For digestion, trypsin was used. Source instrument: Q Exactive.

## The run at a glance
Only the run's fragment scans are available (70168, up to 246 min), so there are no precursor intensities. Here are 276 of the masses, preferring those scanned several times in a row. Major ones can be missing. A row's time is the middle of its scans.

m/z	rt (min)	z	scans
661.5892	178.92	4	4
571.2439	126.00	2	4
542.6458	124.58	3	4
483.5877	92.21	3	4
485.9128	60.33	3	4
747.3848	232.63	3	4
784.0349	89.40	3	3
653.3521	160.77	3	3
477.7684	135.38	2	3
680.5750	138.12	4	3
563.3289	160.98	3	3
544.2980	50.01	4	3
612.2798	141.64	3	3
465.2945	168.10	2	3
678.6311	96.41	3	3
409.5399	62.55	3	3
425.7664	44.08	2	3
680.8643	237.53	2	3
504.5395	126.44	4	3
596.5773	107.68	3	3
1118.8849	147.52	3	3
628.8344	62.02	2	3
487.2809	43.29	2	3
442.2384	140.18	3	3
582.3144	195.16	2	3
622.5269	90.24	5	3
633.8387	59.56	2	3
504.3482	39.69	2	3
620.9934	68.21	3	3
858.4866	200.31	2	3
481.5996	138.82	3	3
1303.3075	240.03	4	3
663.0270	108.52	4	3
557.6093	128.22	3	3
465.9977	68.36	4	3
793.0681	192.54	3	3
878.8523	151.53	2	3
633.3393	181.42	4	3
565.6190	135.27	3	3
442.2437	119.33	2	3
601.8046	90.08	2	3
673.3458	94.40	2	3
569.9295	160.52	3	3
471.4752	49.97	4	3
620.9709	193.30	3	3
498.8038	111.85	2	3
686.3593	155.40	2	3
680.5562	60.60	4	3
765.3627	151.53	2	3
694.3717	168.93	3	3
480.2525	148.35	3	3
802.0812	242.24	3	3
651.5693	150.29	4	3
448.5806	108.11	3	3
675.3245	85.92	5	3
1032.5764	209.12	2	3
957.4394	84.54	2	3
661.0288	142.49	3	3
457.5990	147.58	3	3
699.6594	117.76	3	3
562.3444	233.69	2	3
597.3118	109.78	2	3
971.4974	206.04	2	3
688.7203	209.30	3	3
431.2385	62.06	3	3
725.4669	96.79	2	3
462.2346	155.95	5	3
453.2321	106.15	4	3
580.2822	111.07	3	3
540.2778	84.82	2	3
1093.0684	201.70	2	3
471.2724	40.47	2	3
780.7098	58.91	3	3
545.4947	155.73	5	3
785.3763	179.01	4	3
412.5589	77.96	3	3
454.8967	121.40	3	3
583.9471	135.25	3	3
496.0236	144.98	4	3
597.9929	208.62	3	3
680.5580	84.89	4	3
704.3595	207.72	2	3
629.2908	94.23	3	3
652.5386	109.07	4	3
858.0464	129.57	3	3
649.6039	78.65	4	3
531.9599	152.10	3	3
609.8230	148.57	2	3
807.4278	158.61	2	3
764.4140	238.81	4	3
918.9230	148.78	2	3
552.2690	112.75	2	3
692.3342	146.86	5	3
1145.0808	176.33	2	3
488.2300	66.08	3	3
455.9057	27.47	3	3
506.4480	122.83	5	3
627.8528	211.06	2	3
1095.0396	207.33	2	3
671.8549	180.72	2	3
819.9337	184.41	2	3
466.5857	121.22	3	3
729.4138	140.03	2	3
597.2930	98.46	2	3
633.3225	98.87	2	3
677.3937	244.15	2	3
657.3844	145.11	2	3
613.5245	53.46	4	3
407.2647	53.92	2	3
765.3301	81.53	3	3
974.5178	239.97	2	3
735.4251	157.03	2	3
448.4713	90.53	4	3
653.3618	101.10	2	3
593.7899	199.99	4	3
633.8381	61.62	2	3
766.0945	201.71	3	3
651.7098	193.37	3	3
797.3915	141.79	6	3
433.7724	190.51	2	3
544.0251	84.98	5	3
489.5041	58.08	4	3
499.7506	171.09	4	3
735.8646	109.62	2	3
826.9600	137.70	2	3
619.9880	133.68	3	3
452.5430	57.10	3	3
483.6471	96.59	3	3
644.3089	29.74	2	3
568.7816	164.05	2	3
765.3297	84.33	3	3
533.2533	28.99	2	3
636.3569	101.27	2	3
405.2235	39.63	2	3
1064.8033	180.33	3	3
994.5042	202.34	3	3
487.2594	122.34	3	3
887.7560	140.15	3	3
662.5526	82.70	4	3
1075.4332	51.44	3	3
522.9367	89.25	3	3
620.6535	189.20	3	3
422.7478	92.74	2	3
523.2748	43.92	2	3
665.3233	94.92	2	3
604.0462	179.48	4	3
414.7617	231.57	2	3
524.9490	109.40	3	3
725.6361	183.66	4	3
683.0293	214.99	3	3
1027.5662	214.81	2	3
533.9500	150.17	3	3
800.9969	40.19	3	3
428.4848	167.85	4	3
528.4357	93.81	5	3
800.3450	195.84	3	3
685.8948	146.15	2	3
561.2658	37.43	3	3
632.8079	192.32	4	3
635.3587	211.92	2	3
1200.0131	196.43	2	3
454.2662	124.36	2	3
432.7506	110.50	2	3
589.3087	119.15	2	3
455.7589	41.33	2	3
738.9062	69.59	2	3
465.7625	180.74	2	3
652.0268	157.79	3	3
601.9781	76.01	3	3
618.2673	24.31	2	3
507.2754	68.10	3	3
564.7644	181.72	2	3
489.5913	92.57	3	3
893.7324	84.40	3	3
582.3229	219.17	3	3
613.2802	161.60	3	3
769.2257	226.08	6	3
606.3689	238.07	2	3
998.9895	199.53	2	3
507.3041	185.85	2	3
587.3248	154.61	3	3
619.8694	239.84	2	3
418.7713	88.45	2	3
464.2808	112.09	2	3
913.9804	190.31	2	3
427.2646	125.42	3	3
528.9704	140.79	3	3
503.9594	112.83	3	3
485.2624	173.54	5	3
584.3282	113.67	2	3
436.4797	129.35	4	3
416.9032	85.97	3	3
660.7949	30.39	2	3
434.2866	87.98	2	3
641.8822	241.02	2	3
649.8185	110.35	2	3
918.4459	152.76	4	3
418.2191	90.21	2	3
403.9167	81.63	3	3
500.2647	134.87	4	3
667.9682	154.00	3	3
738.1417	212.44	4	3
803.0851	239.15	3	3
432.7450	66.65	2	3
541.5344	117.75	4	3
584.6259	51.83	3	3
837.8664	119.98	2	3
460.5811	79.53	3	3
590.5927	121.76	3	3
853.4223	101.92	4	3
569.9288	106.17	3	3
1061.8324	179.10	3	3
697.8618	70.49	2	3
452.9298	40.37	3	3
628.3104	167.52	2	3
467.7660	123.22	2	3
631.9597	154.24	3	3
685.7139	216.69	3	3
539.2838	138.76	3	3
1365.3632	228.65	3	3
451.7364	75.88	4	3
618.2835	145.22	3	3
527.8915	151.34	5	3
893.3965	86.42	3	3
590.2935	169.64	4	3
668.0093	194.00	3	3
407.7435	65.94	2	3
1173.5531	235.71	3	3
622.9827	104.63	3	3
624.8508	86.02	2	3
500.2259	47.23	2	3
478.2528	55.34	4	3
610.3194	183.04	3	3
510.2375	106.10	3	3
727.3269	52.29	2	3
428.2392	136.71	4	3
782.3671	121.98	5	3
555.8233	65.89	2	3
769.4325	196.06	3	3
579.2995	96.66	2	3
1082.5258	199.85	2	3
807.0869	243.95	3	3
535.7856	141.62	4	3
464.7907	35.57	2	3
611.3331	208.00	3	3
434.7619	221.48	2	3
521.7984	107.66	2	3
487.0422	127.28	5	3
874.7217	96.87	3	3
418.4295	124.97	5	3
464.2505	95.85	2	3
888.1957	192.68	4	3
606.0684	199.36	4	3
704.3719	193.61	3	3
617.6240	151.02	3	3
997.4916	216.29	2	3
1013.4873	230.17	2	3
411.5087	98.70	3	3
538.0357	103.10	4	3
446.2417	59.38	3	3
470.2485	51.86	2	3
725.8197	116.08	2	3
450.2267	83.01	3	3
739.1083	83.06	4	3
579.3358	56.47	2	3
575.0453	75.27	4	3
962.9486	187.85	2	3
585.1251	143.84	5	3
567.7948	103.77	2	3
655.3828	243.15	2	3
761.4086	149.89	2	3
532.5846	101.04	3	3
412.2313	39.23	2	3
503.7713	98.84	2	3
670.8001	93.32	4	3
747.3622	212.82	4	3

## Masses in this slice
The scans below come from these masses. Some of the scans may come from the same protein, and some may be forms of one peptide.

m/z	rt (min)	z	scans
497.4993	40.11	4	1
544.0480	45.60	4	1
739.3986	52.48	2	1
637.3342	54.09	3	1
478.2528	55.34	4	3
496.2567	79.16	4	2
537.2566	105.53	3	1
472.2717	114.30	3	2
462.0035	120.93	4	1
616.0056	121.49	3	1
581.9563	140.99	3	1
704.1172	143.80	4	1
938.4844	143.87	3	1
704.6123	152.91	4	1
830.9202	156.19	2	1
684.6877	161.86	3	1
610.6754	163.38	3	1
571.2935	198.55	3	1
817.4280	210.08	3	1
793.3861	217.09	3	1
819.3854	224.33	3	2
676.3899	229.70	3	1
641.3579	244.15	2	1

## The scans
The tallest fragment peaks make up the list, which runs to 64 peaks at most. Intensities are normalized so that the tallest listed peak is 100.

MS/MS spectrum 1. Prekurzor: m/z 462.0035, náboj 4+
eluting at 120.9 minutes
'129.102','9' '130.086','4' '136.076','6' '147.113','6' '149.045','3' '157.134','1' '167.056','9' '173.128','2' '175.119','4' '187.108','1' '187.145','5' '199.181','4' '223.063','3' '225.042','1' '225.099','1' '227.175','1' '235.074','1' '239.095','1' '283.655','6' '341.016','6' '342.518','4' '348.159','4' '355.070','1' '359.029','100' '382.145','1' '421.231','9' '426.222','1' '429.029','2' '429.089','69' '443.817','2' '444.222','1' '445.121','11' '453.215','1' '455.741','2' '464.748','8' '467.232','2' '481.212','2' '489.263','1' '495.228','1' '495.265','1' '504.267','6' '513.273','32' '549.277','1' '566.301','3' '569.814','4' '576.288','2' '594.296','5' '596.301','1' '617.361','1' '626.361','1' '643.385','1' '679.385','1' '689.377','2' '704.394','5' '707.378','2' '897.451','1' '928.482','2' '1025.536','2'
Labelled peaks:
m/z 147.113: y1 +K
m/z 489.263: y4 +DNL
m/z 617.361: y5 +K
m/z 704.394: y6 +S
m/z 421.231: y7 2+ +H
m/z 928.482: y8 +S
m/z 464.748: y8 2+
m/z 1025.536: y9 +P
m/z 513.273: y9 2+
m/z 342.518: y9 3+
m/z 569.814: y10 2+ +L
m/z 626.361: y11 2+ +L
m/z 348.159: b3 +LSM(+15.99)
m/z 495.228: b4 +F
m/z 594.296: b5 +V
m/z 707.378: b6 +L
m/z 129.102: y1-H2O
m/z 130.086: y1-NH3
m/z 455.741: y8-H2O 2+
m/z 504.267: y9-H2O 2+
m/z 576.288: b5-H2O
m/z 643.385: b6-CH4SO
m/z 689.377: b6-H2O
m/z 173.128: a2
m/z 467.232: a4
m/z 566.301: a5
m/z 679.385: a6
m/z 382.145: int SM(+15.99)F
m/z 481.212: int SM(+15.99)FV
Putative IDs:
- LSM(+15.99)FVLLPSHSKDNLK (99%)

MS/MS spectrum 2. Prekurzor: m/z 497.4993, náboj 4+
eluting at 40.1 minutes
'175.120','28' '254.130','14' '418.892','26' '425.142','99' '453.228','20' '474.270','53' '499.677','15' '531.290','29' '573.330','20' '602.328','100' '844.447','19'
Labelled peaks:
m/z 175.120: y1 +R
m/z 531.290: y4 +ELN
m/z 602.328: y5 +A
m/z 844.447: y7 +EI
m/z 425.142: b4
Putative IDs:
- HGDDLKNSKM(+15.99)EIAELNR with an M+1 precursor (90%)

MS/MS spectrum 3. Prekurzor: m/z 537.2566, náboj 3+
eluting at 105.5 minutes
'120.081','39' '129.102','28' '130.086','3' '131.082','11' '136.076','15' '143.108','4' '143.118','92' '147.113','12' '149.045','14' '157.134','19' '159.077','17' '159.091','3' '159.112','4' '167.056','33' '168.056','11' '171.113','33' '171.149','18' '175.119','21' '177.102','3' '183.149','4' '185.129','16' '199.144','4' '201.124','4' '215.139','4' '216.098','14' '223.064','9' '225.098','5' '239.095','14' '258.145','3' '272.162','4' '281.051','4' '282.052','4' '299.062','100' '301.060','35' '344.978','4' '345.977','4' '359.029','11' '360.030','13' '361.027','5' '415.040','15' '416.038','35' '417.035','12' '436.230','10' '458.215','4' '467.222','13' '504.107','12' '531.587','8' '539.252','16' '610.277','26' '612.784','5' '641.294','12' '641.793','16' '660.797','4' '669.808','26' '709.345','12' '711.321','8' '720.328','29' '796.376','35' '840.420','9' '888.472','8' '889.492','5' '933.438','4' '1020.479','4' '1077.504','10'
Labelled peaks:
m/z 175.119: y1 +R
m/z 436.230: y4 +GGF
m/z 610.277: y5 +C(+71.04)
m/z 709.345: y6 +V
m/z 796.376: y7 +S
m/z 933.438: y8 +H
m/z 467.222: y8 2+
m/z 1020.479: y9 +S
m/z 1077.504: y10 +G
m/z 539.252: y10 2+
m/z 612.784: y11 2+ +F
m/z 641.294: y12 2+ +G
m/z 669.808: y13 2+ +G
m/z 720.328: y14 2+ +T
m/z 171.113: b2 +GL
m/z 272.162: b3 +T
m/z 458.215: y8-H2O 2+
m/z 660.797: y13-H2O 2+
m/z 711.321: y14-H2O 2+
m/z 143.118: a2
m/z 531.587: prec-NH3 3+
m/z 131.082: int TG-CO
m/z 159.077: int TG
m/z 215.139: int LT
m/z 216.098: int TGG
m/z 225.098: int SH
m/z 120.081: imm(F)
m/z 641.793: y12 2+ isotope
Putative IDs:
- GLTGGFGSHSVC(+71.04)GGFR (90%)

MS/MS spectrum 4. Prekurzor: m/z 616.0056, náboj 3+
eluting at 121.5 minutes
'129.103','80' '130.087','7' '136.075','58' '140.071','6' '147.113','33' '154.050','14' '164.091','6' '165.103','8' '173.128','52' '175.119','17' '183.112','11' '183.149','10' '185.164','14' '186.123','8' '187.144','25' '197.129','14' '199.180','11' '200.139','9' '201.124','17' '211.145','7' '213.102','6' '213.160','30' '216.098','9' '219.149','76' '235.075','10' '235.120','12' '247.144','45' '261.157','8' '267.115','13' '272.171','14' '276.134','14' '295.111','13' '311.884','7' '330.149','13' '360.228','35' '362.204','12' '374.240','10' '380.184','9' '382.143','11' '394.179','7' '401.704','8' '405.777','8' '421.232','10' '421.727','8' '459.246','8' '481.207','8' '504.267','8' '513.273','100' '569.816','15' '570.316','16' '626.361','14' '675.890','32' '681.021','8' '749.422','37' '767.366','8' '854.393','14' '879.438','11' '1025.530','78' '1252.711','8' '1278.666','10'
Labelled peaks:
m/z 147.113: y1 +K
m/z 374.240: y3 +NL
m/z 421.232: y7 2+
m/z 1025.530: y9 +PS
m/z 513.273: y9 2+
m/z 569.816: y10 2+ +L
m/z 626.361: y11 2+ +L
m/z 675.890: y12 2+ +V
m/z 749.422: y13 2+ +F
m/z 201.124: b2 +LS
m/z 129.103: y1-H2O
m/z 130.087: y1-NH3
m/z 504.267: y9-H2O 2+
m/z 183.112: b2-H2O
m/z 330.149: b3-H2O
m/z 173.128: a2
m/z 360.228: int FVL
m/z 382.143: int SM(+15.99)F
m/z 394.179: int M(+15.99)FV
m/z 570.316: y10 2+ isotope
Putative IDs:
- LSM(+15.99)FVLLPSHSKDNLK with an M+1 precursor (99%)

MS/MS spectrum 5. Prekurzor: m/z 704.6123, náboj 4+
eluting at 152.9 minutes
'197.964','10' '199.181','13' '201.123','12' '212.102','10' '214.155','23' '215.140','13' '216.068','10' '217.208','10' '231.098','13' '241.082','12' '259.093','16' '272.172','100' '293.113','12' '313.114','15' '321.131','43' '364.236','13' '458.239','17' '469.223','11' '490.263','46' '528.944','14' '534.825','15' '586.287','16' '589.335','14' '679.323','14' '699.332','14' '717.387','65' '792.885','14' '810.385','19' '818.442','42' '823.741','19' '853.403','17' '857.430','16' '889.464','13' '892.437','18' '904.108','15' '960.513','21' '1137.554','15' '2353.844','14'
Labelled peaks:
m/z 490.263: y4
m/z 589.335: y5 +V
m/z 717.387: y7 +GA
m/z 818.442: y8 +T
m/z 889.464: y9 +A
m/z 960.513: y10 +A
m/z 364.236: b3 +IIH
m/z 792.885: b14 2+
m/z 528.944: b14 3+
m/z 892.437: b16 2+ +QA
m/z 199.181: a2
Putative IDs:
- IIHKTFVEVDEN(+0.98)GTQAAAATGAVVSER with an M+1 precursor (85%)
- other (15%)

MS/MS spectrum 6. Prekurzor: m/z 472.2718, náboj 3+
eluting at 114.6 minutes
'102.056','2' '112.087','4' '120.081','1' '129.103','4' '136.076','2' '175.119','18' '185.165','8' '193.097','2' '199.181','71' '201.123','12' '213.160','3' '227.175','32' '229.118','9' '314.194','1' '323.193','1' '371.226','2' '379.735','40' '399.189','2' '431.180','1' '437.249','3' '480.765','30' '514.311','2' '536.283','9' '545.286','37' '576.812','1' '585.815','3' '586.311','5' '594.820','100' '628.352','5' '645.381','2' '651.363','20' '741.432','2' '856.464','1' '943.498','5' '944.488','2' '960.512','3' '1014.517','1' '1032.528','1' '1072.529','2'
Labelled peaks:
m/z 175.119: y1 +R
m/z 645.381: y5
m/z 323.193: y5 2+
m/z 379.735: y6 2+ +I
m/z 437.249: y7 2+ +D
m/z 480.765: y8 2+ +S
m/z 545.286: y9 2+ +E
m/z 594.820: y10 2+ +V
m/z 651.363: y11 2+ +L
m/z 227.175: b2 +LL
m/z 314.194: y2-NH3
m/z 514.311: y4-NH3
m/z 628.352: y5-NH3
m/z 741.432: y6-NH3
m/z 371.226: y6-NH3 2+
m/z 856.464: y7-NH3
m/z 943.498: y8-NH3
m/z 1072.529: y9-NH3
m/z 536.283: y9-H2O 2+
m/z 585.815: y10-H2O 2+
m/z 586.311: y10-NH3 2+
m/z 199.181: a2
m/z 185.165: int LV-CO
m/z 201.123: int SI
m/z 213.160: int LV
m/z 229.118: int VE
m/z 431.180: int VESD
m/z 102.056: imm(E)
m/z 112.087: imm(R-NH3)
Putative IDs:
- LLVESDINSIRR (99%)

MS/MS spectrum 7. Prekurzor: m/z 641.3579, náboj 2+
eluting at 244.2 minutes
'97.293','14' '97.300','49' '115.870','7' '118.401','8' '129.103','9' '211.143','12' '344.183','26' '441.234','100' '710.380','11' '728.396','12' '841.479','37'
Labelled peaks:
m/z 344.183: y3 +PID
m/z 441.234: y4 +P
m/z 728.396: b6
m/z 841.479: b7 +L
m/z 710.380: b6-H2O
m/z 211.143: int LP
Putative IDs:
- (-17.03)-QFIDKLLPPID (90%)

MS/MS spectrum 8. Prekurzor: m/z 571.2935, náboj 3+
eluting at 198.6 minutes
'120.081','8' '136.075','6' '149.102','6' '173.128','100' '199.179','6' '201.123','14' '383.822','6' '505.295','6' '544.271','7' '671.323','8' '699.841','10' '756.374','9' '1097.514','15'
Labelled peaks:
m/z 1097.514: y8
m/z 671.323: y10 2+ +MI
m/z 699.841: y11 2+ +G
m/z 756.374: y12 2+ +I
m/z 201.123: b2 +SI
m/z 173.128: a2
m/z 544.271: int MFHK
m/z 120.081: imm(F)
m/z 136.075: imm(Y)
Putative IDs:
- SIIGMIDMFHKYTR (90%)

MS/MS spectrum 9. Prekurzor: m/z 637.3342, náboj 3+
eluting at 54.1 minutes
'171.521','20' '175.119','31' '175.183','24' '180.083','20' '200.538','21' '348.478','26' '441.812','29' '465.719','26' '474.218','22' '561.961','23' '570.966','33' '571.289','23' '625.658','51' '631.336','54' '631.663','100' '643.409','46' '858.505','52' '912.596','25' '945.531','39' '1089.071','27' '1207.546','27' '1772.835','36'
Labelled peaks:
m/z 175.119: y1 +R
m/z 643.409: y5
m/z 858.505: y7 +SQ
m/z 945.531: y8 +S
m/z 570.966: y14 3+
m/z 474.218: b4
Putative IDs:
- QAHHTDKFSSQELILR (90%)

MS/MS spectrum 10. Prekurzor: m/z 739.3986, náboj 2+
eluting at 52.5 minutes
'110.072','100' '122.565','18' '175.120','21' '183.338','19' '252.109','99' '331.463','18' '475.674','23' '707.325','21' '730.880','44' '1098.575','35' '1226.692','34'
Labelled peaks:
m/z 175.120: y1 +R
m/z 1098.575: y9
m/z 1226.692: y10 +K
m/z 252.109: b2 +HN
m/z 730.880: prec-NH3 2+
m/z 110.072: imm(H)
Putative IDs:
- HNKTQTILFYGR (90%)

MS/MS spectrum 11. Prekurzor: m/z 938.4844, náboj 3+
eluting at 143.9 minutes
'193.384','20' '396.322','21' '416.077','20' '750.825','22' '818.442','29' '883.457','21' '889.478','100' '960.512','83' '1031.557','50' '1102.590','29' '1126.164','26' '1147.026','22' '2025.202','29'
Labelled peaks:
m/z 818.442: y8
m/z 889.478: y9 +A
m/z 960.512: y10 +A
m/z 1031.557: y11 +A
m/z 1102.590: y12 +A
Putative IDs:
- IIHKTFVEVDENGTQAAAATGAVVSER (60%)
- other (40%)

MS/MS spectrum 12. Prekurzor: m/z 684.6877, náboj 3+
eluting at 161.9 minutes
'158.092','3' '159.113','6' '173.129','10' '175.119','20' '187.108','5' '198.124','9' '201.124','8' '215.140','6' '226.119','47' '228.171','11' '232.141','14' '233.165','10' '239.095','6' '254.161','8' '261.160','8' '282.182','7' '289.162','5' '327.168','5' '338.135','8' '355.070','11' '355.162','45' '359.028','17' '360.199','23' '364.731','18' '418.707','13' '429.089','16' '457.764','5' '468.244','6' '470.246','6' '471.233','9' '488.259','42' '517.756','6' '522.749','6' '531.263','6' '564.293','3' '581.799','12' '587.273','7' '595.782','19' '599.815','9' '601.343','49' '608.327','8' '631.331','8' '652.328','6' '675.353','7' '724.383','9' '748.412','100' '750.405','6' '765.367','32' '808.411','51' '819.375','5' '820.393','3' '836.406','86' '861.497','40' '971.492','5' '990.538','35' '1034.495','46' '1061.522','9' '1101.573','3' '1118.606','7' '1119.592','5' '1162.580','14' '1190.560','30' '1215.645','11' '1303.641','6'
Labelled peaks: none
Putative IDs: unassigned

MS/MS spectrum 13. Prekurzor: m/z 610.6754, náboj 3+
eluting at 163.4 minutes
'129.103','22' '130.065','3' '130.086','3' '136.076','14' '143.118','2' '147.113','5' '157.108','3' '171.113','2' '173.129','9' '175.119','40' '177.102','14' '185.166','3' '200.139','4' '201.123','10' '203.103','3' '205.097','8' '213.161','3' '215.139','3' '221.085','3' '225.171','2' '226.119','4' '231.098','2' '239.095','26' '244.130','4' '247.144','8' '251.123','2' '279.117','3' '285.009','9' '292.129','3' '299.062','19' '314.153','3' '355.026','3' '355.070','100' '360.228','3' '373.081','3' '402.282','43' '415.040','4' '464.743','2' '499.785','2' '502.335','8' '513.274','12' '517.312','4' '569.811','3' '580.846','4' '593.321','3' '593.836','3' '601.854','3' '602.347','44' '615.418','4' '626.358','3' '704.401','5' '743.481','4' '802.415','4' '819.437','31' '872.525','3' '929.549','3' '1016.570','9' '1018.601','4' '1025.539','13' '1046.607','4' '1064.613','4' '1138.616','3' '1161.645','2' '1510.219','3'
Labelled peaks:
m/z 147.113: y1 +K
m/z 704.401: y6
m/z 464.743: y8 2+ +SH
m/z 1025.539: y9 +P
m/z 513.274: y9 2+
m/z 1138.616: y10 +L
m/z 569.811: y10 2+
m/z 626.358: y11 2+ +L
m/z 201.123: b2 +LS
m/z 129.103: y1-H2O
m/z 130.086: y1-NH3
m/z 314.153: b3-H2O
m/z 173.129: a2
Putative IDs:
- LSMFVLLPSHSKDNLK with an M+1 precursor (90%)

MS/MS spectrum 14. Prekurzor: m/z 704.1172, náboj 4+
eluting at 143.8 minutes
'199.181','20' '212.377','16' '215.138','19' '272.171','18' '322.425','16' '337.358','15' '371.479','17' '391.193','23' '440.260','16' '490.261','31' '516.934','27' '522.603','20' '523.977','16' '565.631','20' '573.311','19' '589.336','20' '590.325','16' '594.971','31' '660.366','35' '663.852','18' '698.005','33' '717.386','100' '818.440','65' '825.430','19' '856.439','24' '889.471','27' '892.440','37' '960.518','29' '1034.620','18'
Labelled peaks:
m/z 391.193: y3 +SER
m/z 490.261: y4 +V
m/z 589.336: y5 +V
m/z 660.366: y6 +A
m/z 717.386: y7 +G
m/z 818.440: y8 +T
m/z 889.471: y9 +A
m/z 960.518: y10 +A
m/z 856.439: b15 2+
m/z 594.971: b16 3+ +A
m/z 199.181: a2
Putative IDs:
- IIHKTFVEVDENGTQAAAATGAVVSER (90%)

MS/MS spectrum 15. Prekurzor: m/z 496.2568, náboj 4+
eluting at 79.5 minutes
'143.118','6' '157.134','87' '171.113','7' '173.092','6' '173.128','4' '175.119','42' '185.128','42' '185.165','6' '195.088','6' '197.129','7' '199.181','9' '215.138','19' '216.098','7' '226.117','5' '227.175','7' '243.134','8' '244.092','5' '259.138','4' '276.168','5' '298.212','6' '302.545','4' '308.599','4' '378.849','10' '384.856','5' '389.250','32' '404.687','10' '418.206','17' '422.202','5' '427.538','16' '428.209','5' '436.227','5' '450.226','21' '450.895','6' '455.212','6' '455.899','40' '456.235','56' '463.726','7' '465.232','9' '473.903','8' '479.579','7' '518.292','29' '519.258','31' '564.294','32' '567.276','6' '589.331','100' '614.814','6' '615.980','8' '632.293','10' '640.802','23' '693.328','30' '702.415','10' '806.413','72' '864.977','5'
Labelled peaks:
m/z 175.119: y1 +R
m/z 276.168: y2 +T
m/z 389.250: y3 +L
m/z 518.292: y4 +E
m/z 589.331: y5 +A
m/z 702.415: y6 +I
m/z 195.088: b2 +HG
m/z 404.687: b7 2+
m/z 455.212: b8 2+ +T
m/z 519.258: b9 2+ +K
m/z 640.802: b11 2+ +NE
m/z 427.538: b11 3+
m/z 465.232: b12 3+ +I
m/z 259.138: y2-NH3
m/z 567.276: b10-H2O 2+
m/z 632.293: b11-NH3 2+
Putative IDs:
- HGDNLRDTKNEIAELTR (99%)

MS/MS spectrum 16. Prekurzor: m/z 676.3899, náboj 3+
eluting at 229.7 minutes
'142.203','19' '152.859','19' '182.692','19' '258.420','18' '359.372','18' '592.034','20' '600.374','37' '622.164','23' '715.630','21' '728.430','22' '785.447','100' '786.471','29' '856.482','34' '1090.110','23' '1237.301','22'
Labelled peaks:
m/z 600.374: y6
m/z 728.430: y8 +GA
m/z 785.447: y9 +G
m/z 856.482: y10 +A
Putative IDs:
- LVQIEYALAAVAGGAPSVGIK (60%)
- other (40%)

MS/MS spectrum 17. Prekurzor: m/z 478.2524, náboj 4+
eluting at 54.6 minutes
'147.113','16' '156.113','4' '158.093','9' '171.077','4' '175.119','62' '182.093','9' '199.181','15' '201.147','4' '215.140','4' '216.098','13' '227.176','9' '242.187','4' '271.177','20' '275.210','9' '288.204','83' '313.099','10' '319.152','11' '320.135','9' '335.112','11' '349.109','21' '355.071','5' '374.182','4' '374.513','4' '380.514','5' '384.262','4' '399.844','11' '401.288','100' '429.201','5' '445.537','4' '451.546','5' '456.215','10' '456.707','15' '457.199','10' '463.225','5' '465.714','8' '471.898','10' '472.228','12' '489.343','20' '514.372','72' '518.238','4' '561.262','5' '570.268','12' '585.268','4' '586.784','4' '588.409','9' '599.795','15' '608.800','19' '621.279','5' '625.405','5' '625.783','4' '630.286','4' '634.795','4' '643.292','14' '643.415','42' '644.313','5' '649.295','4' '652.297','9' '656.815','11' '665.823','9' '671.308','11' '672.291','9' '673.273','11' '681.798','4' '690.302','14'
Labelled peaks:
m/z 175.119: y1 +R
m/z 288.204: y2 +L
m/z 401.288: y3 +I
m/z 201.147: y3 2+
m/z 514.372: y4 +L
m/z 643.415: y5 +E
m/z 690.302: b6
m/z 570.268: b10 2+
m/z 380.514: b10 3+
m/z 158.093: y1-NH3
m/z 271.177: y2-NH3
m/z 384.262: y3-NH3
m/z 625.405: y5-H2O
m/z 182.093: b2-H2O
m/z 319.152: b3-H2O
m/z 320.135: b3-NH3
m/z 456.215: b4-H2O
m/z 457.199: b4-NH3
m/z 672.291: b6-H2O
m/z 673.273: b6-NH3
m/z 518.238: b9-NH3 2+
m/z 561.262: b10-H2O 2+
m/z 625.783: b11-NH3 2+
m/z 199.181: int LI-CO
m/z 216.098: int SQ
m/z 227.176: int LI
Putative IDs:
- QAHHTDKFSSQELILR (90%)

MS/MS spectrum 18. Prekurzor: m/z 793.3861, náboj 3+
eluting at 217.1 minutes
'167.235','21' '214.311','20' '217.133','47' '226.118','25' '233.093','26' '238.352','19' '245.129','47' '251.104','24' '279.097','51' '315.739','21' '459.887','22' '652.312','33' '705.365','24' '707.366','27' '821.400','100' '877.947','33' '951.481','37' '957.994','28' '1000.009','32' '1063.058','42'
Labelled peaks:
m/z 245.129: y3 2+ +WQR
m/z 652.312: y4 +Y
m/z 821.400: y13 2+
m/z 877.947: y14 2+ +I
m/z 951.481: y15 2+ +F
m/z 1000.009: y16 2+ +P
m/z 279.097: b2 +YD
m/z 251.104: a2
Putative IDs:
- YDTPFIFAEVNSDKVYWQR (90%)

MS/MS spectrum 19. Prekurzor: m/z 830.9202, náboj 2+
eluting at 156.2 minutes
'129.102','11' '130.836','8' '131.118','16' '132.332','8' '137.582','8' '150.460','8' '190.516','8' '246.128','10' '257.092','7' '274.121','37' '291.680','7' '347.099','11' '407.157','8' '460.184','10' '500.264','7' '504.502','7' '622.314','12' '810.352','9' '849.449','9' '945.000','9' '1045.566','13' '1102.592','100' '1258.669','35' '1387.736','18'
Labelled peaks:
m/z 622.314: y6
m/z 849.449: y8 +NI
m/z 1045.566: y10 +PV
m/z 1102.592: y11 +G
m/z 1258.669: y13 +GV
m/z 1387.736: y14 +E
m/z 274.121: b2 +LC(+57.02)
m/z 460.184: b4 +EG
m/z 246.128: a2
Putative IDs:
- LC(+57.02)EGVGPVNISVSSSR (90%)

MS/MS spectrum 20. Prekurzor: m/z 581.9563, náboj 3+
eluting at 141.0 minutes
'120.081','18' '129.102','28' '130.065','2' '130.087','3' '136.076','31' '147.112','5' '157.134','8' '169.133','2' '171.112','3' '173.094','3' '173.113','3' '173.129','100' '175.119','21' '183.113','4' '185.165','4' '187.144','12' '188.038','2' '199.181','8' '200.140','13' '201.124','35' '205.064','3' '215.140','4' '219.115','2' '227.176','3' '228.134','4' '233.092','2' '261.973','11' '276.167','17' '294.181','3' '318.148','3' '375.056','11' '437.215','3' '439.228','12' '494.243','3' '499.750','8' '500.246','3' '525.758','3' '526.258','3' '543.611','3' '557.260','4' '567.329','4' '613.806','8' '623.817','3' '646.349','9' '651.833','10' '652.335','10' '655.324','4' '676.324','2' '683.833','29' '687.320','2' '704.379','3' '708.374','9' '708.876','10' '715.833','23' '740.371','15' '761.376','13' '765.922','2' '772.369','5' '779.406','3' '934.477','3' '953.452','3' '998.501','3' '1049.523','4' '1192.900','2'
Relative to scan 8, the neutral mass is about 31.99 Da heavier. Recurring here: that scan's b2. Moved by the same mass, divided by the ion's charge: scan 8's y10 2+ to 687.320, y11 2+ to 715.833, y12 2+ to 772.369.
Labelled peaks:
m/z 175.119: y1 +R
m/z 276.167: y2 +T
m/z 439.228: y3 +Y
m/z 567.329: y4 +K
m/z 704.379: y5 +H
m/z 998.501: y7 +M(+15.99)F
m/z 499.750: y7 2+
m/z 557.260: y8 2+ +D
m/z 613.806: y9 2+ +I
m/z 687.320: y10 2+ +M(+15.99)
m/z 715.833: y11 2+ +G
m/z 772.369: y12 2+ +I
m/z 201.124: b2 +SI
m/z 1049.523: y8-CH4SO
m/z 655.324: y10-CH4SO 2+
m/z 683.833: y11-CH4SO 2+
m/z 740.371: y12-CH4SO 2+
m/z 183.113: b2-H2O
m/z 500.246: b5-H2O
m/z 173.129: a2
m/z 171.112: int IG
m/z 199.181: int II-CO
m/z 205.064: int GM(+15.99)
m/z 227.176: int II
m/z 318.148: int IGM(+15.99)
m/z 120.081: imm(F)
m/z 136.076: imm(Y)
Putative IDs:
- SIIGM(+15.99)IDM(+15.99)FHKYTR (99%)

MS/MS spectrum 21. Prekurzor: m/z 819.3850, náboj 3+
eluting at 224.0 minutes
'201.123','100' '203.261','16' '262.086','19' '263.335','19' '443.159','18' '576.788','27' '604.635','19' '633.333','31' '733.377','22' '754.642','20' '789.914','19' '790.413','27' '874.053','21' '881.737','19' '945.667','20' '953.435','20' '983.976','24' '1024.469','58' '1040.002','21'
Labelled peaks:
m/z 953.435: y8
m/z 1024.469: y9 +A
m/z 576.788: y10 2+ +K
m/z 633.333: y11 2+ +I
m/z 733.377: y13 2+ +AE
m/z 789.914: y14 2+ +I
m/z 983.976: y17 2+ +DC(+57.02)I
m/z 201.123: a2
m/z 262.086: int NM(+15.99)
m/z 790.413: y14 2+ isotope
Putative IDs:
- DLNM(+15.99)DC(+57.02)IIAEIKAQYDDVASR (90%)

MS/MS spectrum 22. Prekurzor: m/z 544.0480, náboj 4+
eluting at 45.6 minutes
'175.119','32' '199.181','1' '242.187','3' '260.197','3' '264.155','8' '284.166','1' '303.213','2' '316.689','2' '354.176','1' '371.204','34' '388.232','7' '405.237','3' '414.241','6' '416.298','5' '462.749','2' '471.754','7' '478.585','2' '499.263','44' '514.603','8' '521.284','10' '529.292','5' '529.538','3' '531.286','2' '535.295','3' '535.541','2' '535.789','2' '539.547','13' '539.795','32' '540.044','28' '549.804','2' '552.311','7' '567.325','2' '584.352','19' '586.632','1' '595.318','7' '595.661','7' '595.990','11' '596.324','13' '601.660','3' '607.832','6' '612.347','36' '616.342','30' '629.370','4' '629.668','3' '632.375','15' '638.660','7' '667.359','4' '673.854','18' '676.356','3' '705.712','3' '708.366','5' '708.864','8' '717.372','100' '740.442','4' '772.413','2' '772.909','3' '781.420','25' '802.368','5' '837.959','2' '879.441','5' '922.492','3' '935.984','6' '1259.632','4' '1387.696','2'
Labelled peaks:
m/z 303.213: y2 +RK
m/z 416.298: y3 +I
m/z 632.375: y5 +ES
m/z 316.689: y5 2+
m/z 879.441: b16 2+
m/z 935.984: b17 2+ +I
m/z 676.356: b18 3+ +R
m/z 199.181: a2
m/z 539.547: prec-H2O 4+
m/z 539.795: prec-NH3 4+
m/z 540.044: prec-NH3 4+ isotope
Putative IDs:
- ILPDGLANIMKM(+15.99)LDESIRK (35%)
- ILPDGLANIM(+15.99)KMLDESIRK (25%)
- other (40%)
Same sequence; the site is what is uncertain.

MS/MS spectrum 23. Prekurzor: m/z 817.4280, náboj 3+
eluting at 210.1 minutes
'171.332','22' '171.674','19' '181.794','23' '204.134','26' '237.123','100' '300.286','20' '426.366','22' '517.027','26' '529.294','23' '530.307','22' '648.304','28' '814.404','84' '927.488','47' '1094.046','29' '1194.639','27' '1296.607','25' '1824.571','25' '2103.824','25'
Labelled peaks:
m/z 204.134: y2 +GK
m/z 529.294: y5 +PEV
m/z 814.404: y8 +GNN
m/z 927.488: y9 +I
m/z 648.304: b11 2+
m/z 237.123: a2
Putative IDs:
- TYESSDRITLELLIGNNPEVGK with an M+2 precursor (60%)
- other (40%)

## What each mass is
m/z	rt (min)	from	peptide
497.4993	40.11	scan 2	HGDDLKNSKM(+15.99)EIAELNR with an M+1 precursor
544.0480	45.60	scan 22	ILPDGLANIMKM(+15.99)LDESIRK (only a guess)
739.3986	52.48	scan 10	HNKTQTILFYGR
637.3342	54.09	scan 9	QAHHTDKFSSQELILR
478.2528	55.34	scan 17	QAHHTDKFSSQELILR
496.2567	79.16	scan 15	HGDNLRDTKNEIAELTR
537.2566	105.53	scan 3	GLTGGFGSHSVC(+71.04)GGFR
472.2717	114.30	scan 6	LLVESDINSIRR
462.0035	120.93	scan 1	LSM(+15.99)FVLLPSHSKDNLK
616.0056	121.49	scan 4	LSM(+15.99)FVLLPSHSKDNLK with an M+1 precursor
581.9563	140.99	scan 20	SIIGM(+15.99)IDM(+15.99)FHKYTR
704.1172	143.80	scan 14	IIHKTFVEVDENGTQAAAATGAVVSER
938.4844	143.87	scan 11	IIHKTFVEVDENGTQAAAATGAVVSER (uncertain)
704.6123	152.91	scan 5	IIHKTFVEVDEN(+0.98)GTQAAAATGAVVSER with an M+1 precursor
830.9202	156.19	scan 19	LC(+57.02)EGVGPVNISVSSSR
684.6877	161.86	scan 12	unknown
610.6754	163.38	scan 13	LSMFVLLPSHSKDNLK with an M+1 precursor
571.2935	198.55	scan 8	SIIGMIDMFHKYTR
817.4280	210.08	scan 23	TYESSDRITLELLIGNNPEVGK with an M+2 precursor (uncertain)
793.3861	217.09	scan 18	YDTPFIFAEVNSDKVYWQR
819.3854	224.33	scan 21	DLNM(+15.99)DC(+57.02)IIAEIKAQYDDVASR
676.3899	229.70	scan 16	LVQIEYALAAVAGGAPSVGIK (uncertain)
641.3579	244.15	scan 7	(-17.03)-QFIDKLLPPID